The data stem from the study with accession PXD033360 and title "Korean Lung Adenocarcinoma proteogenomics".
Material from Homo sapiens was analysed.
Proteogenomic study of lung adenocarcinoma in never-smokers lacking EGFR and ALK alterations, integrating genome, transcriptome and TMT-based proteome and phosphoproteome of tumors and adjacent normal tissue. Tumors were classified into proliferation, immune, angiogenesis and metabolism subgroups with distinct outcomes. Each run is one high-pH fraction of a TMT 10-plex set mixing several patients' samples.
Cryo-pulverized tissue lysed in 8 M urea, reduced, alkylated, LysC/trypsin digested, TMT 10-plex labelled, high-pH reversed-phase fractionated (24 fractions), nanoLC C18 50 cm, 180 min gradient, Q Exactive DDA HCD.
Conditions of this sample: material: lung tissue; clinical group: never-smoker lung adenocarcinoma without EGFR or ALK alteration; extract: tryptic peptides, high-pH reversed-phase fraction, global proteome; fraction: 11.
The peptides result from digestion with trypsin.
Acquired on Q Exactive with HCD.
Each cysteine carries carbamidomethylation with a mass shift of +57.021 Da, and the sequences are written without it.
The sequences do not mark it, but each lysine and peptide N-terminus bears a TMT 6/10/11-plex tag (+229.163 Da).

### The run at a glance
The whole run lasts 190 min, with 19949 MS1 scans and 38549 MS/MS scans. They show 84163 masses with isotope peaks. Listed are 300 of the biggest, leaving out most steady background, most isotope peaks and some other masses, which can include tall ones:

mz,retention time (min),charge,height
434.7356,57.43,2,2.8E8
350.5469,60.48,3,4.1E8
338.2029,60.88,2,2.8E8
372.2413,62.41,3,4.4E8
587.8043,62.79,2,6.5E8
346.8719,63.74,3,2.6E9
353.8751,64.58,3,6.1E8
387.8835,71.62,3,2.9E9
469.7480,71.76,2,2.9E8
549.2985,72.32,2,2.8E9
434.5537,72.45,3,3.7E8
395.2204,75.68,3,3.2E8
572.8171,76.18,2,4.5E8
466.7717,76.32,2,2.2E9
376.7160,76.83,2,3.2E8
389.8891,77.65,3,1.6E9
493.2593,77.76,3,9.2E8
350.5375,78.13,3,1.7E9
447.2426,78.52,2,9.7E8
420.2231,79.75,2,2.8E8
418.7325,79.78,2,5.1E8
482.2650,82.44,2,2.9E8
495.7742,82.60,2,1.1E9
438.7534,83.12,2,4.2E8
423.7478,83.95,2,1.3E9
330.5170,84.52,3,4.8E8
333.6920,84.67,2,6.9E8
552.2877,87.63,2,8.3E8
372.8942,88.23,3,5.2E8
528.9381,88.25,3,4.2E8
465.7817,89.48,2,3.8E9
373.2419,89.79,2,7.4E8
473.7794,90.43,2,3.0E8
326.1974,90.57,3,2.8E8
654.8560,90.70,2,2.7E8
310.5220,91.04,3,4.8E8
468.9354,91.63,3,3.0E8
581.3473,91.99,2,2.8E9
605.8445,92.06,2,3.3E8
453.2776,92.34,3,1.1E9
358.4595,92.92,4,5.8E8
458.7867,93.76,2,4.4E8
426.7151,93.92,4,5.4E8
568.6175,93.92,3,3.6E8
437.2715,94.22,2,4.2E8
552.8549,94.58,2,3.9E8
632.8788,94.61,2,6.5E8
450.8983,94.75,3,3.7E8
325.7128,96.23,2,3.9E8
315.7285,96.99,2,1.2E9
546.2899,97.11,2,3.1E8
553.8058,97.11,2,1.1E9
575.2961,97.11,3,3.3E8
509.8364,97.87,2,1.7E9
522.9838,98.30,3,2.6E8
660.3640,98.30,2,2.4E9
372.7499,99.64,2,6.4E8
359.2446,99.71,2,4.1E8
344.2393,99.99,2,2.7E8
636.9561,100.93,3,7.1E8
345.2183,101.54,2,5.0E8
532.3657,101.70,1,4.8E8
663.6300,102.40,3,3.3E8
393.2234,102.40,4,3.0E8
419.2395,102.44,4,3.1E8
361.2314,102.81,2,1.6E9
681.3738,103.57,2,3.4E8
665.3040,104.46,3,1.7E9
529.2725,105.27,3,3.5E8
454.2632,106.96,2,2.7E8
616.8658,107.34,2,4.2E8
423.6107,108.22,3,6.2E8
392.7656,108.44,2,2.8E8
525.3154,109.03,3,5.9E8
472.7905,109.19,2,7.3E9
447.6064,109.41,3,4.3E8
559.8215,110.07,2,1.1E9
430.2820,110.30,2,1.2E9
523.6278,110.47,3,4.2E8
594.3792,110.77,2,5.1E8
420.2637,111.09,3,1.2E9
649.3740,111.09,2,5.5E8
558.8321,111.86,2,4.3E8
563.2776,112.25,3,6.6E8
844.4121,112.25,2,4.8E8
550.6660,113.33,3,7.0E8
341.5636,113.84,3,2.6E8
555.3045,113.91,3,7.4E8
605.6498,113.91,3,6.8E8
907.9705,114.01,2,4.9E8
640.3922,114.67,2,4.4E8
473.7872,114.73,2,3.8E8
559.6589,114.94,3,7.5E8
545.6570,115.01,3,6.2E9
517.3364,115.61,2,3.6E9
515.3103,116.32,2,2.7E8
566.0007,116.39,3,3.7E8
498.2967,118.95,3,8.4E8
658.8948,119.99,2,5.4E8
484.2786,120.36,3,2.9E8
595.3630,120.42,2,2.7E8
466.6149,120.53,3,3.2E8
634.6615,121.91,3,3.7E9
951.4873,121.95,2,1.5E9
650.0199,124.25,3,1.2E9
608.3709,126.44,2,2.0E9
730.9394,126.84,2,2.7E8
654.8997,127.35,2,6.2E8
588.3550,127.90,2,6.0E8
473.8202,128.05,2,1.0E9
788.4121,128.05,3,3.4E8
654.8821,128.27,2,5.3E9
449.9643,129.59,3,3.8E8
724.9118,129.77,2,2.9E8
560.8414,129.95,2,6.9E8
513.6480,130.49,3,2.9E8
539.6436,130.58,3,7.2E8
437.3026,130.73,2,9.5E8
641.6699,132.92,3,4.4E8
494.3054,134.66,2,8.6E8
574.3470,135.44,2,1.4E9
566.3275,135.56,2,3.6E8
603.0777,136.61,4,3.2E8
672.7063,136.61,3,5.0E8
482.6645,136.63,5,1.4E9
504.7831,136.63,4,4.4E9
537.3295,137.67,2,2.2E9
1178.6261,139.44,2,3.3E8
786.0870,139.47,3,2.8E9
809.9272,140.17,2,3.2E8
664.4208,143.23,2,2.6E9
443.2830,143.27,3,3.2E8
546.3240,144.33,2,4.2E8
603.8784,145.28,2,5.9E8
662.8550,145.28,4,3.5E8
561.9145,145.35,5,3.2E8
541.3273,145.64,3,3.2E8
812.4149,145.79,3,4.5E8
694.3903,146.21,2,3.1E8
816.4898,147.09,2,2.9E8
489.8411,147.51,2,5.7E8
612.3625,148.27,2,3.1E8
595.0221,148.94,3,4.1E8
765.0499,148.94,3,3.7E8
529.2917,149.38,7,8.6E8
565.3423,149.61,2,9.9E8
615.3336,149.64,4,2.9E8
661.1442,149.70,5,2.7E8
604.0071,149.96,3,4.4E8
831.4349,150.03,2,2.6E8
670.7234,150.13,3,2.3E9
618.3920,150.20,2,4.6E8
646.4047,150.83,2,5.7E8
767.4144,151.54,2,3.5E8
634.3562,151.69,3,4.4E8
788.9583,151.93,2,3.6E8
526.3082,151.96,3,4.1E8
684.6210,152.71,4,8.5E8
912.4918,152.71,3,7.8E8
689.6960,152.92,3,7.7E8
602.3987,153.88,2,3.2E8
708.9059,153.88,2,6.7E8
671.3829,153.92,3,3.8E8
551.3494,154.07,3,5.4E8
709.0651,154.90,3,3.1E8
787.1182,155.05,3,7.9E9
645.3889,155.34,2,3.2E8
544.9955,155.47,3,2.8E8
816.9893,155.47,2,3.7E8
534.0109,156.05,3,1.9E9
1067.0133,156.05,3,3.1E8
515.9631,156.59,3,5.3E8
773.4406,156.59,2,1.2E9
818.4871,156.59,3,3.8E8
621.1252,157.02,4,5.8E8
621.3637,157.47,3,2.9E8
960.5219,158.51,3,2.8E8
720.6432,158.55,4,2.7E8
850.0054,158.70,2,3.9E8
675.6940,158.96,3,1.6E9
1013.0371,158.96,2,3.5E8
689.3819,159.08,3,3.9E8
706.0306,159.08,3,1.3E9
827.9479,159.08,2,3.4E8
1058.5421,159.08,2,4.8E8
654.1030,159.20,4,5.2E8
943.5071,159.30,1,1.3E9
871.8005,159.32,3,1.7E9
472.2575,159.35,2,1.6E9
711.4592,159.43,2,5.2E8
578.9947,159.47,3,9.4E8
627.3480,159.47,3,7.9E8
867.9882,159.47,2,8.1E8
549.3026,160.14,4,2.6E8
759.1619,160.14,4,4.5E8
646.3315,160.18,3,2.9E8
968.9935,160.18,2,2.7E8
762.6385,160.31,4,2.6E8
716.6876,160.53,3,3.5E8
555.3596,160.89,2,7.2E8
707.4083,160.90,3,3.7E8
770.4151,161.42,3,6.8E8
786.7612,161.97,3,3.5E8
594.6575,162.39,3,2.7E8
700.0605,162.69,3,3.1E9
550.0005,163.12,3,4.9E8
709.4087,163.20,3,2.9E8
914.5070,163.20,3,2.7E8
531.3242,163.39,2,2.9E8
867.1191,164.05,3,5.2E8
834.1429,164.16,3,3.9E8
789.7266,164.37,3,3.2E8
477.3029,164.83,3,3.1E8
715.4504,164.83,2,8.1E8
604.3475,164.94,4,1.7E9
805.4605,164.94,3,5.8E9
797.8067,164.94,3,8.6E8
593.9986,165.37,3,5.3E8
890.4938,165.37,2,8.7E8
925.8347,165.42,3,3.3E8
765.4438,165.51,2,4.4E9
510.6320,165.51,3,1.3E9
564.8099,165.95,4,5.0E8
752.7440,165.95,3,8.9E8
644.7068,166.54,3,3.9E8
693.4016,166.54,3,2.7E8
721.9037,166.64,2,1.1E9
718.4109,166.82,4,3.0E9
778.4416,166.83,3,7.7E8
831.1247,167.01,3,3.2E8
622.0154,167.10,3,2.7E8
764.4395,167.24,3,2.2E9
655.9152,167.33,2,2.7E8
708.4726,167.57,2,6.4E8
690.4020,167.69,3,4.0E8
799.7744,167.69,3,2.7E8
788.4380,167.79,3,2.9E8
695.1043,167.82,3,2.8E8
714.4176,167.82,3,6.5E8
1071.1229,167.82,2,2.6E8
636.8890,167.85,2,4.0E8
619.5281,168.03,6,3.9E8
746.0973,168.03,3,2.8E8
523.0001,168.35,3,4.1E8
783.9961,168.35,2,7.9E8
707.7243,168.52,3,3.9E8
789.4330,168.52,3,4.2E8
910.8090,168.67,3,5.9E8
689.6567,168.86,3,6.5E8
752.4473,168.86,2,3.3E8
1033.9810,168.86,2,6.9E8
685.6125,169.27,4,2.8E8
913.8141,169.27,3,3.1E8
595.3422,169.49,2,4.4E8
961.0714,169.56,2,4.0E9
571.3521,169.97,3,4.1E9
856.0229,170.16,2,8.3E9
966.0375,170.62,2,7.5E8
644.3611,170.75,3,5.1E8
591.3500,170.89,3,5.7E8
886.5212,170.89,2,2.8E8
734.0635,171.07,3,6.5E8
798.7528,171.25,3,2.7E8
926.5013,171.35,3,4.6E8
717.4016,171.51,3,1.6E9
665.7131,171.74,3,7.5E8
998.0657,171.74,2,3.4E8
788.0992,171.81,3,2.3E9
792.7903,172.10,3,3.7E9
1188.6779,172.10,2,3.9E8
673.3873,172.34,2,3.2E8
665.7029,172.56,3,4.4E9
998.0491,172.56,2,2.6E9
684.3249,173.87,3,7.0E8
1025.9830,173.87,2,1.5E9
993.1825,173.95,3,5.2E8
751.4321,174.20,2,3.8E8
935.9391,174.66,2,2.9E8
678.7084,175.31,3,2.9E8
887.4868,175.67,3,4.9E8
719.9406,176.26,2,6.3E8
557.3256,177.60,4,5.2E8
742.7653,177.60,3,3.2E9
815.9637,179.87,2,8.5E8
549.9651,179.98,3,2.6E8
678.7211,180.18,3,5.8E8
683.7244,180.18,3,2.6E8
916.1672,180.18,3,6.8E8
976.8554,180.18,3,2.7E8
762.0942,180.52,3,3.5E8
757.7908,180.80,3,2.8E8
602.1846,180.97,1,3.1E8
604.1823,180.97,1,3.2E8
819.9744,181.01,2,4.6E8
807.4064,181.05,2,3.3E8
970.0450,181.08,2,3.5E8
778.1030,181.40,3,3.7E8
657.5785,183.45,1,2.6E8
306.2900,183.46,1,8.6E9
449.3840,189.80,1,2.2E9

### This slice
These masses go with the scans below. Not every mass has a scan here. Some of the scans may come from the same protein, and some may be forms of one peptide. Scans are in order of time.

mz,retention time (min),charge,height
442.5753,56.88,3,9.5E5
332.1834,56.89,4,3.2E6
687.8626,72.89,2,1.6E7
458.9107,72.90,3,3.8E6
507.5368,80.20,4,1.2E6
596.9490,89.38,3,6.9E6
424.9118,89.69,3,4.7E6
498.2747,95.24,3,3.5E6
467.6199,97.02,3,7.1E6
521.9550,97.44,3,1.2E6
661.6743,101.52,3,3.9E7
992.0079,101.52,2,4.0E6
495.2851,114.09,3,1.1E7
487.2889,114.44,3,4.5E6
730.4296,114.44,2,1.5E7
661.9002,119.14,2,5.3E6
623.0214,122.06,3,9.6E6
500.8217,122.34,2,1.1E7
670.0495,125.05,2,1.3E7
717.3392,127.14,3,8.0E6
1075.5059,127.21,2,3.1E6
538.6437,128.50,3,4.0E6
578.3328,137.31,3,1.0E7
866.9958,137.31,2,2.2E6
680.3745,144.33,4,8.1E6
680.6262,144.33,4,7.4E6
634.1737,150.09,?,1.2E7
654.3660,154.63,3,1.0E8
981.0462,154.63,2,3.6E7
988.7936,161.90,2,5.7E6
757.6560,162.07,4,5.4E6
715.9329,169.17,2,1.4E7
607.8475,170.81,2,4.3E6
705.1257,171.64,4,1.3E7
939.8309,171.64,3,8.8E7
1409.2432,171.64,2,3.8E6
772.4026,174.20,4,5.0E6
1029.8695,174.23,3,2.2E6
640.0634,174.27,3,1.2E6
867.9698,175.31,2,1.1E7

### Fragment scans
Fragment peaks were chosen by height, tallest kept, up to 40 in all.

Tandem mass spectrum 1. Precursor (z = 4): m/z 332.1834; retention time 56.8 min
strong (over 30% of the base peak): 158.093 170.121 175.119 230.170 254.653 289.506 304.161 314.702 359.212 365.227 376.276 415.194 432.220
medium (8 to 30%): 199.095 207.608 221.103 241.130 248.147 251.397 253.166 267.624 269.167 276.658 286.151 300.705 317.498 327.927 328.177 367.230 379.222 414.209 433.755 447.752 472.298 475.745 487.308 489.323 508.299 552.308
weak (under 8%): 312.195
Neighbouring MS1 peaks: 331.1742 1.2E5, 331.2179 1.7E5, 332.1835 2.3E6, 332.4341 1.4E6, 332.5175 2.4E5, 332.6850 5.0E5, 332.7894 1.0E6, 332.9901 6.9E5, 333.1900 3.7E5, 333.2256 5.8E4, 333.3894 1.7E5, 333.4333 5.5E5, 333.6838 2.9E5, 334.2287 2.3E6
Proposed peptide: ELREHQER - 99%
Fragment assignments:
y1 +R: 175.12
y2 +E: 304.16
y3 +Q: 432.22
b1 +E: 359.21
b2 +L: 472.30
b3(2+) +R: 314.70
b4(2+) +E: 379.22
b5(2+) +H: 447.75
y1-17: 158.09
y2-18: 286.15
y3-18: 414.21
y3-17: 415.19
y3-18(2+): 207.61
y7-17(2+): 475.75
precursor-17(4+): 327.93
whole tag: 230.17
precursor-17(4+) isotope: 328.18

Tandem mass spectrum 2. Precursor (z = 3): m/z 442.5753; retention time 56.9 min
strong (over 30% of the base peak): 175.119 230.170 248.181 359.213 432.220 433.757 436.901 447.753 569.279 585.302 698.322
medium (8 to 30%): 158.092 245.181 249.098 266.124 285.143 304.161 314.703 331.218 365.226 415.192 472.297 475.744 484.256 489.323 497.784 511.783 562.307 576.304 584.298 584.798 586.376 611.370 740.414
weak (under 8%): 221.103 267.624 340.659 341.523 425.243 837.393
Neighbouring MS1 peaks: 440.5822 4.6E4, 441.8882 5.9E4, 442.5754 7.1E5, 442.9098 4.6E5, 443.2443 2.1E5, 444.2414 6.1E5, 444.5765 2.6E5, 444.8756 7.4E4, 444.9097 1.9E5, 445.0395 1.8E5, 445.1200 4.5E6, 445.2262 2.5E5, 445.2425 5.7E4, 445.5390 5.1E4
The same neutral mass as scan 1, at another charge and at about the same time. Recurring here: scan 1's b1, b2, b3(2+), b5(2+), y1, y2 and y3.
Proposed peptide: ELREHQER - 99%
Fragment assignments:
y1 +R: 175.12
y2 +E: 304.16
y3 +Q: 432.22
y4 +H: 569.28
y4(2+): 285.14
y5 +E: 698.32
y7(2+) +LR: 484.26
b1 +E: 359.21
b2 +L: 472.30
b3(2+) +R: 314.70
b5(2+) +EH: 447.75
b6(2+) +Q: 511.78
b7(2+) +E: 576.30
y1-17: 158.09
y3-17: 415.19
y5-18(2+): 340.66
y6-17: 837.39
y7-17(2+): 475.74
b3-17: 611.37
b4-17: 740.41
a1: 331.22
precursor-17(3+): 436.90
internal HQ: 266.12
whole tag: 230.17

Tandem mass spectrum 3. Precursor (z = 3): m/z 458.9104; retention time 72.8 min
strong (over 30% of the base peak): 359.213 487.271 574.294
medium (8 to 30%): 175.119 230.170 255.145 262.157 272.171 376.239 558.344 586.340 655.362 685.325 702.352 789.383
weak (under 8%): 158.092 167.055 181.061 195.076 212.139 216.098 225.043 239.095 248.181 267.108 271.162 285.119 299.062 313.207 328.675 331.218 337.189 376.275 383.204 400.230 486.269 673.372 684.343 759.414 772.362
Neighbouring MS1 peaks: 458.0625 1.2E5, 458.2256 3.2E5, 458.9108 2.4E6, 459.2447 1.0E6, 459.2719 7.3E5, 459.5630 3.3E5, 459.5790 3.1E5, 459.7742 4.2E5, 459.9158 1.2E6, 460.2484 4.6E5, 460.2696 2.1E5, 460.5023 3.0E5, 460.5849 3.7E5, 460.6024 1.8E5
Proposed peptide: EQVSQSSQPR - 99%
Fragment assignments:
y1 +R: 175.12
y2 +P: 272.17
y3 +Q: 400.23
y5 +SS: 574.29
y6 +Q: 702.35
y7 +S: 789.38
b1 +E: 359.21
b2 +Q: 487.27
b3 +V: 586.34
b4 +S: 673.37
y1-17: 158.09
y2-17: 255.15
y3-17: 383.20
y6-18: 684.34
y6-17: 685.33
y7-17: 772.36
b4-18: 655.36
a1: 331.22
a3: 558.34
internal SQ: 216.10
whole tag: 230.17

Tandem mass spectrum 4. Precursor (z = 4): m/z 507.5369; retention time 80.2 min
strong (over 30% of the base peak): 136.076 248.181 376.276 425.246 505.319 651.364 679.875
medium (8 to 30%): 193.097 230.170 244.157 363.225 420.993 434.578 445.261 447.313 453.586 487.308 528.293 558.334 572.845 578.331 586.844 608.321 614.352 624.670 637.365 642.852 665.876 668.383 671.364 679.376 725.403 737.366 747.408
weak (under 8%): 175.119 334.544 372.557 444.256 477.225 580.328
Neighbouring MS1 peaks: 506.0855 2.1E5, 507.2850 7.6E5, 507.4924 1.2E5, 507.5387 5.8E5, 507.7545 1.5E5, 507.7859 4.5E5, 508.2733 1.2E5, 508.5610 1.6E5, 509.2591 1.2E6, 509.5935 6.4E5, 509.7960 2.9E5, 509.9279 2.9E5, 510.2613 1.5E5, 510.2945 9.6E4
Proposed peptide: KREENGEGYEK selected as M+1 - 99%
Fragment assignments:
y1 +K: 376.28
y2 +E: 505.32
y3 +Y: 668.38
y4 +G: 725.40
b4(3+): 334.54
b5(2+) +N: 558.33
b5(3+): 372.56
b6(2+) +G: 586.84
b7(2+) +E: 651.36
b7(3+): 434.58
b8(2+) +G: 679.88
b8(3+): 453.59
y2-18: 487.31
y2-18(2+): 244.16
b6-17(2+): 578.33
b7-17(2+): 642.85
b8-17(2+): 671.36
Imm-Y: 136.08
whole tag: 230.17

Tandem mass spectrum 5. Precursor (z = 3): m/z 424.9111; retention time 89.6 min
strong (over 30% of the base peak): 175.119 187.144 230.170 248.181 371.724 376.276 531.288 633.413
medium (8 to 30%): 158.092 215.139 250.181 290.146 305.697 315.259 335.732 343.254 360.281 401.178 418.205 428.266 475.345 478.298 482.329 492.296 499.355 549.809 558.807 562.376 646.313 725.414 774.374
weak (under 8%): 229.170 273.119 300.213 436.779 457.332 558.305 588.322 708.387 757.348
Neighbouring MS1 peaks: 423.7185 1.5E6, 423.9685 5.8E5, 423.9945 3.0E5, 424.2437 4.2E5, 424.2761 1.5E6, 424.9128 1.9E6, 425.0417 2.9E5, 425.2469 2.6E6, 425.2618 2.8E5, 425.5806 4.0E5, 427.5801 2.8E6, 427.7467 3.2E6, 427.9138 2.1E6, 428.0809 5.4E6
Proposed peptide: LRQDLQDR - 99%
Fragment assignments:
y1 +R: 175.12
y2 +D: 290.15
y3 +Q: 418.21
y4 +L: 531.29
y5 +D: 646.31
y6 +Q: 774.37
b1 +L: 343.25
b2 +R: 499.36
b2(2+): 250.18
b4(2+) +QD: 371.72
b5(2+) +L: 428.27
b6(2+) +Q: 492.30
b7(2+) +D: 549.81
y1-17: 158.09
y2-17: 273.12
y3-17: 401.18
y6-17: 757.35
b2-17: 482.33
b3-17(2+): 305.70
b4-17: 725.41
a1: 315.26
whole tag: 230.17

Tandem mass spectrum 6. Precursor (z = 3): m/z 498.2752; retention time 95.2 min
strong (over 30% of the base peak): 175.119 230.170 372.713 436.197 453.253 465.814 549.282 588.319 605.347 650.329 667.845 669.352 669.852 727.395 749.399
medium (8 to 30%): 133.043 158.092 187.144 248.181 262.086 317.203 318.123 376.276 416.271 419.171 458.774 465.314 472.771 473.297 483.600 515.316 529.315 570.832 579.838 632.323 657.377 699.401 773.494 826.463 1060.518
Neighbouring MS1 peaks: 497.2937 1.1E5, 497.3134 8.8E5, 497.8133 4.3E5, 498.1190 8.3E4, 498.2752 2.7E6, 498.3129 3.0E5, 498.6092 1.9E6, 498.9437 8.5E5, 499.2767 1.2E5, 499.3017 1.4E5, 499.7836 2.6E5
Proposed peptide: SVGDRVTITCR - 99%
Fragment assignments:
y1 +R: 175.12
y3 +TC: 436.20
y4 +I: 549.28
y5 +T: 650.33
y6 +V: 749.40
y7(2+) +R: 453.25
b1 +S: 317.20
b2 +V: 416.27
b3 +G: 473.30
b4 +D: 588.32
b5(2+) +R: 372.71
b7(2+) +VT: 472.77
b8(2+) +I: 529.32
b9(2+) +T: 579.84
y1-17: 158.09
y2-17: 318.12
y3-17: 419.17
y5-18: 632.32
y9-17: 1060.52
b5-17: 727.40
b6-17: 826.46
b9-18(2+): 570.83
internal TC: 262.09
Imm-C(cam): 133.04
whole tag: 230.17

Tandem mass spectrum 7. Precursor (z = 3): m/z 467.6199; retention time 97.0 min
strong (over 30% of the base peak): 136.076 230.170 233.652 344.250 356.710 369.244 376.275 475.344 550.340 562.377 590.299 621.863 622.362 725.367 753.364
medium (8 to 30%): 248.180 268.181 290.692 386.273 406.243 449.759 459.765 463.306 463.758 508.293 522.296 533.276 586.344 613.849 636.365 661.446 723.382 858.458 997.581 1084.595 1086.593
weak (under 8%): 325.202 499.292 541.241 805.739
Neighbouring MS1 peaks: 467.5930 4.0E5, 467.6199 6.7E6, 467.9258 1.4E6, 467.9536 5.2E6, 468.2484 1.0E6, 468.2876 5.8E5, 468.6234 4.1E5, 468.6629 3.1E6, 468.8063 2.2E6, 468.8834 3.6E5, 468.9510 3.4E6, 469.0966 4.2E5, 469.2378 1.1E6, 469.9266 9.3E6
Proposed peptide: RPPCVSVK - 99%
Fragment assignments:
y1 +K: 376.28
y2 +V: 475.34
y3 +S: 562.38
y4 +V: 661.45
y6(2+) +PC: 459.77
y7(2+) +P: 508.29
b1 +R: 386.27
b3(2+) +PP: 290.69
b6(2+) +CVS: 463.76
y7-18(2+): 499.29
b2-17(2+): 233.65
b4-17: 723.38
internal PPCVS: 541.24
whole tag: 230.17

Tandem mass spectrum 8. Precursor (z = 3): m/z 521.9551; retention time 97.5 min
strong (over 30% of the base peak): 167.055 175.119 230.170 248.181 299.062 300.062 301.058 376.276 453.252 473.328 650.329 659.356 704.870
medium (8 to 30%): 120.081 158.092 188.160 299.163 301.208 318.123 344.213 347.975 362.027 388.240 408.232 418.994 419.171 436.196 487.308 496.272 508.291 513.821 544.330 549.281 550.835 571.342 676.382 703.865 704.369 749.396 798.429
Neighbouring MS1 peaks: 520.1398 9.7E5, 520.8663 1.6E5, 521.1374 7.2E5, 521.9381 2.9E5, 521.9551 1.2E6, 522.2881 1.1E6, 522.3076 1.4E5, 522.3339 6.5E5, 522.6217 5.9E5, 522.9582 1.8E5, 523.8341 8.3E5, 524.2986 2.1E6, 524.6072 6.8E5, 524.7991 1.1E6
Against scan 6, the neutral mass is about 71.04 Da heavier. Shared peaks include scan 6's y1, y3, y4, y5, y6 and y7(2+). Moved by the same mass, divided by the ion's charge: that scan's b1 to 388.24 (b2 here), b2 to 487.31 (b3 here), b3 to 544.33 (b4 here), b4 to 659.36 (b5 here), b5(2+) to 408.23 (b6(2+) here).
Proposed peptide: ASVGDRVTITCR - 99%
Fragment assignments:
y1 +R: 175.12
y3 +TC: 436.20
y4 +I: 549.28
y5 +T: 650.33
y6 +V: 749.40
y7(2+) +R: 453.25
b1 +A: 301.21
b2 +S: 388.24
b3 +V: 487.31
b4 +G: 544.33
b5 +D: 659.36
b6(2+) +R: 408.23
b8(2+) +VT: 508.29
y1-17: 158.09
y2-17: 318.12
y3-17: 419.17
b6-17: 798.43
whole tag: 230.17

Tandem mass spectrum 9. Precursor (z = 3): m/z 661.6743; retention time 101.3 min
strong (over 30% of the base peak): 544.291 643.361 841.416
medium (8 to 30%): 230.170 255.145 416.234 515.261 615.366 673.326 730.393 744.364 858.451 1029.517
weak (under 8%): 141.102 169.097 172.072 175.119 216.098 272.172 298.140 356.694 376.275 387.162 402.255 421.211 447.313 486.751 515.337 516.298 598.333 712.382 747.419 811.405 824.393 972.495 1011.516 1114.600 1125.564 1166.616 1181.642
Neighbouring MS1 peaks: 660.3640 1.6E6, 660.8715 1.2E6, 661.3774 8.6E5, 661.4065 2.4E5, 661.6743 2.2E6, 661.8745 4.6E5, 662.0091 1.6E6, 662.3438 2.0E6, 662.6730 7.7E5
Proposed peptide: GEQVSQNGLPAEQGSPR - 95%
Fragment assignments:
y1 +R: 175.12
y2 +P: 272.17
y6: 673.33
y7 +A: 744.36
y8 +P: 841.42
y8(2+): 421.21
y10 +GL: 1011.52
y11 +N: 1125.56
b2 +GE: 416.23
b3 +Q: 544.29
b4 +V: 643.36
b5 +S: 730.39
b6 +Q: 858.45
b7 +N: 972.50
b8 +G: 1029.52
y2-17: 255.15
y8-17: 824.39
b5-18: 712.38
a3: 516.30
a4: 615.37
internal PA-28: 141.10
internal PA: 169.10
internal NG: 172.07
internal SQ: 216.10
internal PAE: 298.14
internal SQNG: 387.16
whole tag: 230.17

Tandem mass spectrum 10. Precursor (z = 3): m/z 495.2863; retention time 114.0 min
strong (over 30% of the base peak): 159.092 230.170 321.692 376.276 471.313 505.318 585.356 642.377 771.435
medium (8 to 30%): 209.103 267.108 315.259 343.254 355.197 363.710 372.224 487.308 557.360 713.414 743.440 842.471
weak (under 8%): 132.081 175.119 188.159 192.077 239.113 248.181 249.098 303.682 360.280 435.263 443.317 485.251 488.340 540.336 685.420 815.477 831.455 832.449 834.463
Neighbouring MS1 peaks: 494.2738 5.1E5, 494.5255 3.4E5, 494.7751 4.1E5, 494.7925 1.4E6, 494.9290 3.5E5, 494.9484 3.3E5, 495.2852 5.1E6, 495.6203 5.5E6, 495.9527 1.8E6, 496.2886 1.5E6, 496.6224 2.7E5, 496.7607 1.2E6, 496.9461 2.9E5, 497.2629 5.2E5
Proposed peptide: LQNWAHEK - 99%
Fragment assignments:
y1 +K: 376.28
y2 +E: 505.32
y3 +H: 642.38
y3(2+): 321.69
y4 +A: 713.41
b1 +L: 343.25
b2 +Q: 471.31
b3 +N: 585.36
b4 +W: 771.44
b5 +A: 842.47
y2-18: 487.31
a1: 315.26
a2: 443.32
a3: 557.36
a4: 743.44
internal AH: 209.10
internal HE-28: 239.11
internal HE-18: 249.10
internal HE: 267.11
Imm-W: 159.09
whole tag: 230.17

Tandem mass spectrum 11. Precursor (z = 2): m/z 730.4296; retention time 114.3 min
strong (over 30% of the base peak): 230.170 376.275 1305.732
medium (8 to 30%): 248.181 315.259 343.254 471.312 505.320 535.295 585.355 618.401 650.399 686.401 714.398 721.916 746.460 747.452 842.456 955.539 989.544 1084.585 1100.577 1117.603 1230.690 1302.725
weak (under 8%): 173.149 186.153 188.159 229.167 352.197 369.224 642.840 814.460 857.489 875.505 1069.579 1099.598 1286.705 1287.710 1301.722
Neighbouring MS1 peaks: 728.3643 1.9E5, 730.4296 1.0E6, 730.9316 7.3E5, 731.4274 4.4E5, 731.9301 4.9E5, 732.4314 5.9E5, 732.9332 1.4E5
Proposed peptide: IQNEQLEK - 99%
Fragment assignments:
y1 +K: 376.28
y2 +E: 505.32
y3 +L: 618.40
y4 +Q: 746.46
y5 +E: 875.51
y6 +N: 989.54
y7 +Q: 1117.60
b1 +I: 343.25
b2 +Q: 471.31
b3 +N: 585.36
b4 +E: 714.40
b5 +Q: 842.46
b6 +L: 955.54
b7 +E: 1084.59
y5-18: 857.49
y7-18: 1099.60
y7-17: 1100.58
a1: 315.26
a4: 686.40
a5: 814.46
precursor-17(2+): 721.92
whole tag: 230.17

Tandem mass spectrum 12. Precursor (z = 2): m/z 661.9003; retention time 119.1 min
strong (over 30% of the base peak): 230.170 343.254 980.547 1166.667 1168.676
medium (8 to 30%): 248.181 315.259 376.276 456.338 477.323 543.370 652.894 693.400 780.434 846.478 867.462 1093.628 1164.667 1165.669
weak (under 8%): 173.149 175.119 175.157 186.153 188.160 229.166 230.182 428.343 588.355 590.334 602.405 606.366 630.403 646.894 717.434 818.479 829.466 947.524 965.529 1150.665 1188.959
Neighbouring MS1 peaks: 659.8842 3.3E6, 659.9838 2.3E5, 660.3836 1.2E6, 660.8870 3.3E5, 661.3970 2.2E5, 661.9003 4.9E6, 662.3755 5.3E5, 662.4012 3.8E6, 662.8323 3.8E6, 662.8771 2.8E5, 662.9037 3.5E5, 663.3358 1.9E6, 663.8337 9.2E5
Proposed peptide: LLSSSETK - 99%
Fragment assignments:
y1 +K: 376.28
y2 +T: 477.32
y3 +E: 606.37
y4 +S: 693.40
y5 +S: 780.43
y6 +S: 867.46
y7 +L: 980.55
b1 +L: 343.25
b2 +L: 456.34
b3 +S: 543.37
b4 +S: 630.40
b5 +S: 717.43
b6 +E: 846.48
b7 +T: 947.52
y3-18: 588.36
a1: 315.26
a2: 428.34
a4: 602.41
a6: 818.48
precursor-18(2+): 652.89
whole tag: 230.17

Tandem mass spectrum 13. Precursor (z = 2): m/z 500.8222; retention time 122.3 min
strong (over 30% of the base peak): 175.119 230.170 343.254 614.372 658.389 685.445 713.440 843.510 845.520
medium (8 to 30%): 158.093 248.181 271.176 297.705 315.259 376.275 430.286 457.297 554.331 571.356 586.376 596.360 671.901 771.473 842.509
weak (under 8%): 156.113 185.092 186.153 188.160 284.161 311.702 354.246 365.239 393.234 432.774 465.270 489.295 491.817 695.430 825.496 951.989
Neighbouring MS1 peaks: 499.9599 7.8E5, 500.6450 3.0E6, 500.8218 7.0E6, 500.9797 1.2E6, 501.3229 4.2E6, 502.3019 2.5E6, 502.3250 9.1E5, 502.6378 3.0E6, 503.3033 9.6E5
Proposed peptide: ISPSVLR - 90%
Fragment assignments:
y1 +R: 175.12
y5: 571.36
y6 +S: 658.39
b1 +I: 343.25
b2 +S: 430.29
b4 +PS: 614.37
b5 +V: 713.44
y1-17: 158.09
y2-17: 271.18
y5-17: 554.33
b4-18: 596.36
b5-18: 695.43
a1: 315.26
a4: 586.38
a5: 685.45
precursor-18(2+): 491.82
internal SP: 185.09
internal PSV: 284.16
whole tag: 230.17

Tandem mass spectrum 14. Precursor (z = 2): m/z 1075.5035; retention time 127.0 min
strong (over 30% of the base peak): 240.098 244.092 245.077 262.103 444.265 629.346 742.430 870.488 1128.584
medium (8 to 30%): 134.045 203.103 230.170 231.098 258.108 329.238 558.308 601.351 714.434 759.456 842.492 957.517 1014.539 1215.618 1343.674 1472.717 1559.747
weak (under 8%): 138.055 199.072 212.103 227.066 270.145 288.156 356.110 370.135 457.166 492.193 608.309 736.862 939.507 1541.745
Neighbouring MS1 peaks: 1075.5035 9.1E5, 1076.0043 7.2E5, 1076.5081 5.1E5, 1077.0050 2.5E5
Proposed peptide: VDNALQSGNSQESVTEQD - 99%
Fragment assignments:
y1 +D: 134.05
y2 +Q: 262.10
y4 +TE: 492.19
b1 +V: 329.24
b2 +D: 444.27
b3 +N: 558.31
b4 +A: 629.35
b5 +L: 742.43
b6 +Q: 870.49
b7 +S: 957.52
b8 +G: 1014.54
b9 +N: 1128.58
b10 +S: 1215.62
b11 +Q: 1343.67
b12 +E: 1472.72
b13 +S: 1559.75
y2-18: 244.09
y2-17: 245.08
b7-18: 939.51
b13-18: 1541.75
a4: 601.35
a5: 714.43
a6: 842.49
internal TE-28: 203.10
internal TE: 231.10
internal QE-18: 240.10
internal QE: 258.11
internal SVT-18: 270.15
internal SVT: 288.16
whole tag: 230.17

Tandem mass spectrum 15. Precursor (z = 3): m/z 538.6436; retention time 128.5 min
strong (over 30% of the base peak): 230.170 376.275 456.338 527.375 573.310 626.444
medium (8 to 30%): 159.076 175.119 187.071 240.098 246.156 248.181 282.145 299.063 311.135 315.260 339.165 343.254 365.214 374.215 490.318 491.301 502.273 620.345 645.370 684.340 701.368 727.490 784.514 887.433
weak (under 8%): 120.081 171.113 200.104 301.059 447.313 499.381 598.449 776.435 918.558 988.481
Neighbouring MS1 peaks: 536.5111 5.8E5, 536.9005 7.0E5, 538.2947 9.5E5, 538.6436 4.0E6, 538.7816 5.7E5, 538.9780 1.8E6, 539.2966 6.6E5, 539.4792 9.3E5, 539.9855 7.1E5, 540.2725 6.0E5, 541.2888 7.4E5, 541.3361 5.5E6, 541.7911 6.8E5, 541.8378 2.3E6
Proposed peptide: LLAVTGEQAQQAR - 99%
Fragment assignments:
y1 +R: 175.12
y2 +A: 246.16
y3 +Q: 374.22
y4 +Q: 502.27
y5 +A: 573.31
y6 +Q: 701.37
y8 +GE: 887.43
y9 +T: 988.48
b1 +L: 343.25
b2 +L: 456.34
b3 +A: 527.38
b4 +V: 626.44
b5 +T: 727.49
b6 +G: 784.51
y6-17: 684.34
a1: 315.26
a3: 499.38
a4: 598.45
internal TG: 159.08
internal AV: 171.11
internal GE: 187.07
internal QA: 200.10
whole tag: 230.17

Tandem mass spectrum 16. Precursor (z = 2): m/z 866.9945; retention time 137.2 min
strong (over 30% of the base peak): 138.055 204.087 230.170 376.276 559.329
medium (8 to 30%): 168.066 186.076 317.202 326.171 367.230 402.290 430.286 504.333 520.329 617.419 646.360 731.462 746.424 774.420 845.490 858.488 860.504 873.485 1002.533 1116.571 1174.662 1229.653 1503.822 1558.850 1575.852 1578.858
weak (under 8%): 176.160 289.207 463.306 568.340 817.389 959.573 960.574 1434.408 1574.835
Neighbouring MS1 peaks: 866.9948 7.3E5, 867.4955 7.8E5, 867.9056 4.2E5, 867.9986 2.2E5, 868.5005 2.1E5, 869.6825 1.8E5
Proposed peptide: SLESQVENLQK - 99%
Fragment assignments:
y1 +K: 376.28
y2 +Q: 504.33
y3 +L: 617.42
y4 +N: 731.46
y5 +E: 860.50
y6 +V: 959.57
y8 +SQ: 1174.66
b1 +S: 317.20
b2 +L: 430.29
b3 +E: 559.33
b4 +S: 646.36
b5 +Q: 774.42
b6 +V: 873.49
b7 +E: 1002.53
b8 +N: 1116.57
b9 +L: 1229.65
a1: 289.21
a2: 402.29
a5: 746.42
a6: 845.49
precursor-17(2+): 858.49
whole tag: 230.17
y6 isotope: 960.57

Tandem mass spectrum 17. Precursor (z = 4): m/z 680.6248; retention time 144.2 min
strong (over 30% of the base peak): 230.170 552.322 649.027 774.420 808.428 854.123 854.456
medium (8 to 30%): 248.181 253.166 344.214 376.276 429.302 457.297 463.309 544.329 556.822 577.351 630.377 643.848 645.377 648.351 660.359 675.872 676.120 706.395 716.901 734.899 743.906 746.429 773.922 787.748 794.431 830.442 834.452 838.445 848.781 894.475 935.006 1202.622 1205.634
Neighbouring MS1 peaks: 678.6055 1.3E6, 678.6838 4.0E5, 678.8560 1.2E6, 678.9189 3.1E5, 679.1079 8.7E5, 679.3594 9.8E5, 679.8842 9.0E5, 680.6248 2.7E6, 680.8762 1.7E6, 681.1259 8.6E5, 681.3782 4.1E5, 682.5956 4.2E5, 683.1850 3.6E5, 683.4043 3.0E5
Proposed peptide: NLSTEIRENLSELRQENSK selected as M+1 - 99%
Fragment assignments:
y1 +K: 376.28
y2 +S: 463.31
y3 +N: 577.35
y4 +E: 706.40
y5 +Q: 834.45
y7(2+) +LR: 552.32
y9(2+) +SE: 660.36
y10(2+) +L: 716.90
y11(2+) +N: 773.92
y12(2+) +E: 838.45
y14(3+) +IR: 649.03
b1 +N: 344.21
b2 +L: 457.30
b3 +S: 544.33
b4 +T: 645.38
b5 +E: 774.42
b9(2+): 643.85
b11(2+) +LS: 743.91
b12(2+) +E: 808.43
b11-18(2+): 734.90
a2: 429.30
a5: 746.43
precursor-18(4+): 675.87
precursor-17(4+): 676.12
whole tag: 230.17

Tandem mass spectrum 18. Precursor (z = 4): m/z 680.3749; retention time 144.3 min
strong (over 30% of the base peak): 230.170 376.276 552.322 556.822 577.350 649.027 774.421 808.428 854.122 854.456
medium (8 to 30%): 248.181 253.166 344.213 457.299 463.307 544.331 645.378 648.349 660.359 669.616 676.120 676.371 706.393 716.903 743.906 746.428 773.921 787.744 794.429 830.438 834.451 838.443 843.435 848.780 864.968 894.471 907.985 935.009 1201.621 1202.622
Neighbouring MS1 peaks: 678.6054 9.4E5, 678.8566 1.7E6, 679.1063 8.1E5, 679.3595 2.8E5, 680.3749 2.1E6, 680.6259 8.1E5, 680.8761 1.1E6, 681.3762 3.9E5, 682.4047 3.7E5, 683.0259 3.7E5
Proposed peptide: NLSTEIRENLSELRQENSK - 99%
Fragment assignments:
y1 +K: 376.28
y2 +S: 463.31
y3 +N: 577.35
y4 +E: 706.39
y5 +Q: 834.45
y7(2+) +LR: 552.32
y9(2+) +SE: 660.36
y10(2+) +L: 716.90
y11(2+) +N: 773.92
y12(2+) +E: 838.44
y14(3+) +IR: 649.03
b1 +N: 344.21
b2 +L: 457.30
b3 +S: 544.33
b4 +T: 645.38
b5 +E: 774.42
b11(2+): 743.91
b12(2+) +E: 808.43
b13(2+) +L: 864.97
y13-17(2+): 907.99
a5: 746.43
precursor-17(4+): 676.12
whole tag: 230.17
precursor-17(4+) isotope: 676.37

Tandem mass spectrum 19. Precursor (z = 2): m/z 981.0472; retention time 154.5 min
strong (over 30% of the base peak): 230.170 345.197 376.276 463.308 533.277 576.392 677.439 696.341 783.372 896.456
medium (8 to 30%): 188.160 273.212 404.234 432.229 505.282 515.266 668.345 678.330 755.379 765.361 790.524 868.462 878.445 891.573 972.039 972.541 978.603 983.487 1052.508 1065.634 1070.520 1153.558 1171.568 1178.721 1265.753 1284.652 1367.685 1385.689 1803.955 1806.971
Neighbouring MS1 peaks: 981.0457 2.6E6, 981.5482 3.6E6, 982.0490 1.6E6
Proposed peptide: DSTYSLSSTLTLSK - 99%
Fragment assignments:
y1 +K: 376.28
y2 +S: 463.31
y3 +L: 576.39
y4 +T: 677.44
y5 +L: 790.52
y6 +T: 891.57
y7 +S: 978.60
y8 +S: 1065.63
y9 +L: 1178.72
y10 +S: 1265.75
b1 +D: 345.20
b2 +S: 432.23
b3 +T: 533.28
b4 +Y: 696.34
b5 +S: 783.37
b6 +L: 896.46
b7 +S: 983.49
b8 +S: 1070.52
b9 +T: 1171.57
b10 +L: 1284.65
b11 +T: 1385.69
b3-18: 515.27
b4-18: 678.33
b5-18: 765.36
b6-18: 878.45
b8-18: 1052.51
b9-18: 1153.56
b11-18: 1367.69
a2: 404.23
a3: 505.28
a4: 668.35
a5: 755.38
a6: 868.46
precursor-18(2+): 972.04
precursor-17(2+): 972.54
whole tag: 230.17

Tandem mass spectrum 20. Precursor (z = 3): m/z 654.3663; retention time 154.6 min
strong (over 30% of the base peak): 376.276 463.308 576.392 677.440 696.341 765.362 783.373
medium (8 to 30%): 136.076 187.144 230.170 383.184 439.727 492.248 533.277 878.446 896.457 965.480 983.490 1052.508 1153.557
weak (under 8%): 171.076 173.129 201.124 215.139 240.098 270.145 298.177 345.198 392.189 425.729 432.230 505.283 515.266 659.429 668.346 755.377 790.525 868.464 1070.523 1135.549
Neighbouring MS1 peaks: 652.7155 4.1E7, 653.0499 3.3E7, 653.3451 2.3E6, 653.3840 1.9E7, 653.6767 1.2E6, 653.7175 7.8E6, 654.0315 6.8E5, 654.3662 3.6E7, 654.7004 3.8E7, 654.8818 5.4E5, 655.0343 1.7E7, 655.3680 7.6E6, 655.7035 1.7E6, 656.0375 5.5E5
The same neutral mass as scan 19, in a different charge state and at about the same time. Recurring here: scan 19's b6, b7, b8, y1, y2, y3, y4 and y5.
Proposed peptide: DSTYSLSSTLTLSK - 99%
Fragment assignments:
y1 +K: 376.28
y2 +S: 463.31
y3 +L: 576.39
y4 +T: 677.44
y5 +L: 790.53
b1 +D: 345.20
b2 +S: 432.23
b3 +T: 533.28
b4 +Y: 696.34
b5 +S: 783.37
b6 +L: 896.46
b7 +S: 983.49
b8 +S: 1070.52
y4-18: 659.43
b3-18: 515.27
b5-18: 765.36
b6-18: 878.45
b7-18: 965.48
b8-18: 1052.51
b9-18: 1153.56
a3: 505.28
a4: 668.35
a5: 755.38
a6: 868.46
internal SL-28: 173.13
internal TL-28: 187.14
internal SL: 201.12
internal TL: 215.14
Imm-Y: 136.08
whole tag: 230.17

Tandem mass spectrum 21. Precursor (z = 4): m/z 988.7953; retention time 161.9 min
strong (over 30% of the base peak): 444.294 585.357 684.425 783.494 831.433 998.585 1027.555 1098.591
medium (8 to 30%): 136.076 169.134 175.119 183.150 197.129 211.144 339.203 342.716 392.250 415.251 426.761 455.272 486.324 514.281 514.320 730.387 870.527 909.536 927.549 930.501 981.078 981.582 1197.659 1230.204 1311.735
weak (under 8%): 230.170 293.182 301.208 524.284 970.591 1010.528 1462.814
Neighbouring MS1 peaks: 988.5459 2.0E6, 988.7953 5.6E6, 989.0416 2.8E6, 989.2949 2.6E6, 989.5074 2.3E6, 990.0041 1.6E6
Proposed peptide: ANVAVVSGAPLQGQLVARPSSINYMVAPVTGNDVGIR selected as M+2 - 99%
Fragment assignments:
y1 +R: 175.12
y4 +VGI: 444.29
y7 +GND: 730.39
y8 +T: 831.43
y9 +V: 930.50
y10 +P: 1027.56
y10(2+): 514.28
y11 +A: 1098.59
y12 +V: 1197.66
b1 +A: 301.21
b2 +N: 415.25
b3 +V: 514.32
b4 +A: 585.36
b5 +V: 684.43
b6 +V: 783.49
b7 +S: 870.53
b8 +G: 927.55
b9 +A: 998.59
b18(2+): 981.08
b23(2+): 1230.20
b24(2+) +Y: 1311.74
y10-17: 1010.53
b8-18: 909.54
a3: 486.32
a9: 970.59
internal PV-28: 169.13
internal PL-28: 183.15
internal PV: 197.13
internal PL: 211.14
internal PLQ: 339.20
internal PLQGQ: 524.28
Imm-Y: 136.08
whole tag: 230.17
b18(2+) isotope: 981.58

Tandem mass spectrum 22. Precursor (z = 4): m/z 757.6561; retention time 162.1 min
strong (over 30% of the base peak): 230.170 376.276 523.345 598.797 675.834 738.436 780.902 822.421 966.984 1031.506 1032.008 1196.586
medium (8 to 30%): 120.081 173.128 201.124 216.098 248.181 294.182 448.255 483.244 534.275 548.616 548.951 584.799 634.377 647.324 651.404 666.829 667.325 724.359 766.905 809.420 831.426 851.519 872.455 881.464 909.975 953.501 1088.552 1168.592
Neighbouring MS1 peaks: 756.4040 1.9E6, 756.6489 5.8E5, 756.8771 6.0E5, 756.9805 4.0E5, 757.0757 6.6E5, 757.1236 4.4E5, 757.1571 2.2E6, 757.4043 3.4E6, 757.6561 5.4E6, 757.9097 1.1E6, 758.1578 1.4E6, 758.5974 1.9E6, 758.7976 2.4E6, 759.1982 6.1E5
Proposed peptide: unidentified

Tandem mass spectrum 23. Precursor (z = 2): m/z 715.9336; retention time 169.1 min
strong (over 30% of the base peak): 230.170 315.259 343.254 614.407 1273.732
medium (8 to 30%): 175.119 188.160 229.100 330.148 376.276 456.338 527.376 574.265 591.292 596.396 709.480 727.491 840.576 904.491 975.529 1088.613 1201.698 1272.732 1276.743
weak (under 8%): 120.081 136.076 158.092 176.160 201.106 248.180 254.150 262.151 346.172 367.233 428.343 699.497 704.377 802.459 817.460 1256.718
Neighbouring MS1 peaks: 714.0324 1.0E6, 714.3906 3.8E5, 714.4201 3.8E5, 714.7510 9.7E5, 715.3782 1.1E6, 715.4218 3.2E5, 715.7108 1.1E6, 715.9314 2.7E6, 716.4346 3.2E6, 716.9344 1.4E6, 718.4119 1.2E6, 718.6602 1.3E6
Proposed peptide: LIASLIPMTSR - 99%
Fragment assignments:
y1 +R: 175.12
y2 +S: 262.15
y5 +PMT: 591.29
y6 +I: 704.38
y7 +L: 817.46
y8 +S: 904.49
y9 +A: 975.53
y10 +I: 1088.61
b1 +L: 343.25
b2 +I: 456.34
b3 +A: 527.38
b4 +S: 614.41
b5 +L: 727.49
b6 +I: 840.58
y1-17: 158.09
y3-17: 346.17
y5-17: 574.27
b4-18: 596.40
b5-18: 709.48
a1: 315.26
a2: 428.34
a5: 699.50
internal PM-28: 201.11
internal PM: 229.10
internal PMT: 330.15
whole tag: 230.17

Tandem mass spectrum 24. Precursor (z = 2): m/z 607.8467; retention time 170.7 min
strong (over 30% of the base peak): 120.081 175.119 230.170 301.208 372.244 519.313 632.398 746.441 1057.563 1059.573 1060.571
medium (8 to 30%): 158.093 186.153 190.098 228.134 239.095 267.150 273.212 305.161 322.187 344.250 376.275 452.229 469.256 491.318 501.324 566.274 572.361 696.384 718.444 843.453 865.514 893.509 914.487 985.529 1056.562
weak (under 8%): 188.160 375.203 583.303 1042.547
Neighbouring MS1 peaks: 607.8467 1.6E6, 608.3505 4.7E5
Proposed peptide: AAFLNFFR - 99%
Fragment assignments:
y1 +R: 175.12
y2 +F: 322.19
y3 +F: 469.26
y4 +N: 583.30
y5 +L: 696.38
y6 +F: 843.45
y7 +A: 914.49
b1 +A: 301.21
b2 +A: 372.24
b3 +F: 519.31
b4 +L: 632.40
b5 +N: 746.44
b6 +F: 893.51
y1-17: 158.09
y2-17: 305.16
y3-17: 452.23
y4-17: 566.27
a1: 273.21
a2: 344.25
a3: 491.32
a5: 718.44
a6: 865.51
internal LN: 228.13
internal FLN: 375.20
Imm-F: 120.08
whole tag: 230.17

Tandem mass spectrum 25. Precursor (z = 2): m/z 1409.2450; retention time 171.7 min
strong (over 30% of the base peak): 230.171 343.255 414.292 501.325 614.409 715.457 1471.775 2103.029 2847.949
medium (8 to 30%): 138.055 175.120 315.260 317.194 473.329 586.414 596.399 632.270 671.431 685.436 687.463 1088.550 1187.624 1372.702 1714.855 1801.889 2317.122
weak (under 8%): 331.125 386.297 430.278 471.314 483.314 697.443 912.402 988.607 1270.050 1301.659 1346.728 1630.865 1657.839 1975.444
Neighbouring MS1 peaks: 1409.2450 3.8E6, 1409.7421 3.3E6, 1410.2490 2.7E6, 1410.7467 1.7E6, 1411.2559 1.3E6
Proposed peptide: LASLTPGFSGADVANVCNEAALIAAR - 99%
Fragment assignments:
y1 +R: 175.12
y3 +AA: 317.19
y4 +I: 430.28
y7 +AAL: 685.44
y10 +CNE: 1088.55
y11 +V: 1187.62
y12 +N: 1301.66
y13 +A: 1372.70
y14 +V: 1471.78
y16 +AD: 1657.84
y17 +G: 1714.86
y18 +S: 1801.89
y21 +PGF: 2103.03
b1 +L: 343.26
b2 +A: 414.29
b3 +S: 501.33
b4 +L: 614.41
b5 +T: 715.46
b12: 1346.73
b15 +VAN: 1630.87
b3-18: 483.31
b4-18: 596.40
b5-18: 697.44
a1: 315.26
a2: 386.30
a3: 473.33
a4: 586.41
a5: 687.46
internal SGAD: 331.13
whole tag: 230.17

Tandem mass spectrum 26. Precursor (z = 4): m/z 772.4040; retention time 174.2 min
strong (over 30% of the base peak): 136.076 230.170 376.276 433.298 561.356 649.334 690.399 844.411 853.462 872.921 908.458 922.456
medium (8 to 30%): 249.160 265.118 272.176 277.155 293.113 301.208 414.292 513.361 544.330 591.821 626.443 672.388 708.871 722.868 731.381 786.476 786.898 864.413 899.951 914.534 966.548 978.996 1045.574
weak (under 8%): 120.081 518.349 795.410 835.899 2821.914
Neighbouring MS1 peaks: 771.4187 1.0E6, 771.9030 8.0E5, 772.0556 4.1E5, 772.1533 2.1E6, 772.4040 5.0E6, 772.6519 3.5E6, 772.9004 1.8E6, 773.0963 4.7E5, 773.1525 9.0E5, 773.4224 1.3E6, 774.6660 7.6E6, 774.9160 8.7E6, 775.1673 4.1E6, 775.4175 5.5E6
Proposed peptide: ALVLCQMHDFQDGVLYLYEQGK selected as M+1 - 99%
Fragment assignments:
y1 +K: 376.28
y2 +G: 433.30
y3 +Q: 561.36
y4 +E: 690.40
y5 +Y: 853.46
y6 +L: 966.55
b1 +A: 301.21
b2 +L: 414.29
b3 +V: 513.36
b4 +L: 626.44
b5 +C: 786.48
b6 +Q: 914.53
b7 +M: 1045.57
b8(2+) +H: 591.82
b9(2+) +D: 649.33
b10(2+) +F: 722.87
b11(2+) +Q: 786.90
b12(2+) +D: 844.41
b13(2+) +G: 872.92
b14(2+) +V: 922.46
b15(2+) +L: 979.00
y3-17: 544.33
y4-18: 672.39
b12-17(2+): 835.90
b13-17(2+): 864.41
internal LY-28: 249.16
internal YE-28: 265.12
internal LY: 277.16
internal YE: 293.11
Imm-F: 120.08
Imm-Y: 136.08
whole tag: 230.17

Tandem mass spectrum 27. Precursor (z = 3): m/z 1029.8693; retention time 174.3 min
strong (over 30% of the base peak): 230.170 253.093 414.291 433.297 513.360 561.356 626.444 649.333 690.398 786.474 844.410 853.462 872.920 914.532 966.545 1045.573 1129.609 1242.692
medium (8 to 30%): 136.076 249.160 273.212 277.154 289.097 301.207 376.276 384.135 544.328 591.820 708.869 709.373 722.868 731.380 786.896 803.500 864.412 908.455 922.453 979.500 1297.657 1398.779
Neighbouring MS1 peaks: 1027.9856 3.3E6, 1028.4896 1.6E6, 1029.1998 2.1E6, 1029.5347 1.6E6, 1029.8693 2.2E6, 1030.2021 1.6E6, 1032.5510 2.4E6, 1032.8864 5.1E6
Proposed peptide: ALVLCQMHDFQDGVLYLYEQGK selected as M+2 - 99%
Fragment assignments:
y1 +K: 376.28
y2 +G: 433.30
y3 +Q: 561.36
y4 +E: 690.40
y5 +Y: 853.46
y6 +L: 966.55
y7 +Y: 1129.61
y8 +L: 1242.69
y10 +GV: 1398.78
b1 +A: 301.21
b2 +L: 414.29
b3 +V: 513.36
b4 +L: 626.44
b5 +C: 786.47
b6 +Q: 914.53
b7 +M: 1045.57
b8(2+) +H: 591.82
b9 +D: 1297.66
b9(2+): 649.33
b10(2+) +F: 722.87
b11(2+) +Q: 786.90
b12(2+) +D: 844.41
b13(2+) +G: 872.92
b14(2+) +V: 922.45
y3-17: 544.33
b13-17(2+): 864.41
a1: 273.21
internal LY-28: 249.16
internal HD: 253.09
internal LY: 277.15
internal CQ: 289.10
internal MHD: 384.14
Imm-Y: 136.08
whole tag: 230.17

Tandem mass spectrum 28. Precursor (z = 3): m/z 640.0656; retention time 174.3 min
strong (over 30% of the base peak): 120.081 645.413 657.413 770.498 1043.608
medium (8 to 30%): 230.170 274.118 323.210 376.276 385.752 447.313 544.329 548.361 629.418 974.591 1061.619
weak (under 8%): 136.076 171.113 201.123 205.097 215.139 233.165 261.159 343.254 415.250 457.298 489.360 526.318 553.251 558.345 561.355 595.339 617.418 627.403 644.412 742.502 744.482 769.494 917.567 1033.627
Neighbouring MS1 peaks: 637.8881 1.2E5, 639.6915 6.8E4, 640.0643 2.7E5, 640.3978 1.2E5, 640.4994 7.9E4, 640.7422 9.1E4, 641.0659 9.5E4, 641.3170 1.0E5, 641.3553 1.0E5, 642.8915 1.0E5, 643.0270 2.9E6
Proposed peptide: LGGSLLFGSLVPTAK - 99%
Fragment assignments:
y1 +K: 376.28
y2 +A: 447.31
y3 +T: 548.36
y4 +P: 645.41
y4(2+): 323.21
y5 +V: 744.48
b1 +L: 343.25
b3 +GG: 457.30
b4 +S: 544.33
b5 +L: 657.41
b6 +L: 770.50
b7 +F: 917.57
b8 +G: 974.59
b9 +S: 1061.62
y4-18: 627.40
b4-18: 526.32
b9-18: 1043.61
a5: 629.42
a6: 742.50
a9: 1033.63
internal SL: 201.12
internal FG: 205.10
internal LF-28: 233.17
internal LF: 261.16
Imm-F: 120.08
whole tag: 230.17

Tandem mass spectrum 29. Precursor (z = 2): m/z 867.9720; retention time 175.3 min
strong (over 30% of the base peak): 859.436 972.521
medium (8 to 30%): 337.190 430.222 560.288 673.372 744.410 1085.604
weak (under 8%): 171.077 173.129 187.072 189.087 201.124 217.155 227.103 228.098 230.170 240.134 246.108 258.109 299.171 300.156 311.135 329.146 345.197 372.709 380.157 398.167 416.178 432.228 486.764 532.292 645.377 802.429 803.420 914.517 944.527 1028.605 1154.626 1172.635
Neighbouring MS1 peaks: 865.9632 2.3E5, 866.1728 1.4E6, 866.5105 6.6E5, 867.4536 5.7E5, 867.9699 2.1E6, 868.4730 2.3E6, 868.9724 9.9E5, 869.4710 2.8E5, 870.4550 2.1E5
Proposed peptide: DSQIADILSTSGTVV - 99%
Fragment assignments:
y2 +VV: 217.16
b1 +D: 345.20
b2 +S: 432.23
b3 +Q: 560.29
b4 +I: 673.37
b5 +A: 744.41
b6 +D: 859.44
b7 +I: 972.52
b8 +L: 1085.60
b9 +S: 1172.64
b9-18: 1154.63
a3: 532.29
a4: 645.38
a7: 944.53
internal ST-18: 171.08
internal LS-28: 173.13
internal AD: 187.07
internal ST: 189.09
internal LS: 201.12
internal TSG-18: 228.10
internal TSG: 246.11
internal IAD: 300.16
whole tag: 230.17

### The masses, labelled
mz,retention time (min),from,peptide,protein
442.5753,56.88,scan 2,ELREHQER,TPR
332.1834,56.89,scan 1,ELREHQER,TPR
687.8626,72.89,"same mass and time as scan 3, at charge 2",EQVSQSSQPR,SARG
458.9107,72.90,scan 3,EQVSQSSQPR,SARG
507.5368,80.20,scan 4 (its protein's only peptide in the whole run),KREENGEGYEK selected as M+1,MCF2L (rests on one peptide)
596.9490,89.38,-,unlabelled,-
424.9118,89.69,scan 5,LRQDLQDR,TPR
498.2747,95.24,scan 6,SVGDRVTITCR,Immunoglobulin kappa light chain (P0DOX7) (or a close relative)
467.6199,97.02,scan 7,RPPCVSVK,SARG
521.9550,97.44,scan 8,ASVGDRVTITCR,Immunoglobulin kappa light chain (P0DOX7) (or a close relative)
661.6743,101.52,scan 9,GEQVSQNGLPAEQGSPR,SPTBN1
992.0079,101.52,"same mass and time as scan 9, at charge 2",GEQVSQNGLPAEQGSPR,SPTBN1
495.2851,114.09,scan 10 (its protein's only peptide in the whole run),LQNWAHEK,VPS11 (rests on one peptide)
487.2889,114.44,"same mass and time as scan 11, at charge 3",IQNEQLEK,TPR
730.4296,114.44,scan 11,IQNEQLEK,TPR
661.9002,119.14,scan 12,LLSSSETK,MTA1
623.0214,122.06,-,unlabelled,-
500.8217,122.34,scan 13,ISPSVLR,SARG
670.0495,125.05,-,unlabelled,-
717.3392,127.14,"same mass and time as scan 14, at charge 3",VDNALQSGNSQESVTEQD,Immunoglobulin kappa light chain (P0DOX7) (or a close relative)
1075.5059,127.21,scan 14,VDNALQSGNSQESVTEQD,Immunoglobulin kappa light chain (P0DOX7) (or a close relative)
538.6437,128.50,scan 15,LLAVTGEQAQQAR,AARS2
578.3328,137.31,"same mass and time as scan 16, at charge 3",SLESQVENLQK,TPR
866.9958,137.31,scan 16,SLESQVENLQK,TPR
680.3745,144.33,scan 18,NLSTEIRENLSELRQENSK,TMC5
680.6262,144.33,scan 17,NLSTEIRENLSELRQENSK selected as M+1,TMC5
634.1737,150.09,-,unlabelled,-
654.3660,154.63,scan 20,DSTYSLSSTLTLSK,Immunoglobulin kappa light chain (P0DOX7) (or a close relative)
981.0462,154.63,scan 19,DSTYSLSSTLTLSK,Immunoglobulin kappa light chain (P0DOX7) (or a close relative)
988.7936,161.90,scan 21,ANVAVVSGAPLQGQLVARPSSINYMVAPVTGNDVGIR selected as M+2,SDCBP
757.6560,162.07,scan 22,unlabelled,-
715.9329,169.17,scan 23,LIASLIPMTSR,TMC5
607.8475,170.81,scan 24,AAFLNFFR,AARS2
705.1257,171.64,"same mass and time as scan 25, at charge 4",LASLTPGFSGADVANVCNEAALIAAR,AFG3L2
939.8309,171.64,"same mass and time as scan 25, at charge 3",LASLTPGFSGADVANVCNEAALIAAR,AFG3L2
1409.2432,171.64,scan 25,LASLTPGFSGADVANVCNEAALIAAR,AFG3L2
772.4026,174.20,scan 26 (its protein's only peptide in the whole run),ALVLCQMHDFQDGVLYLYEQGK selected as M+1,VPS11 (rests on one peptide)
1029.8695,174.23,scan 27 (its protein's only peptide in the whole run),ALVLCQMHDFQDGVLYLYEQGK selected as M+2,VPS11 (rests on one peptide)
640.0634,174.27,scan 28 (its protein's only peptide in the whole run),LGGSLLFGSLVPTAK,CRYBG2 (rests on one peptide)
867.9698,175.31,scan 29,DSQIADILSTSGTVV,SDCBP

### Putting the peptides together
- Scans 1, 2, 5, 11 and 16: 4 peptides of Nucleoprotein TPR (TPR, P12270). These scans cover residues 692-699, 1492-1502, 1528-1535 and 1616-1623 of its 2363 residues.
- Scans 3, 7 and 13: 3 peptides of Specifically androgen-regulated gene protein (SARG, Q9BW04). These scans cover residues 171-180, 518-524 and 571-578 of its 601 residues.
- Scans 6, 8, 14, 19 and 20: 4 peptides of Immunoglobulin kappa light chain (P0DOX7). These scans cover residues 13-24, 150-167 and 170-183 of its 214 residues. Each could also come from a close relative.
- Scans 10, 26 and 27: 2 peptides of Vacuolar protein sorting-associated protein 11 homolog (VPS11, Q9H270). These scans cover residues 631-638 and 666-687 of its 941 residues.
- Scans 15 and 24: 2 peptides of Alanine--tRNA ligase, mitochondrial (AARS2, Q5JTZ9). These scans cover residues 44-51 and 778-790 of its 985 residues.
- Scans 17, 18 and 23: 2 peptides of Transmembrane channel-like protein 5 (TMC5, Q6UXY8). These scans cover residues 353-363 and 588-606 of its 1006 residues.
- Scans 21 and 29: 2 peptides of Syntenin-1 (SDCBP, O00560). These scans cover residues 68-104 and 251-265 of its 298 residues.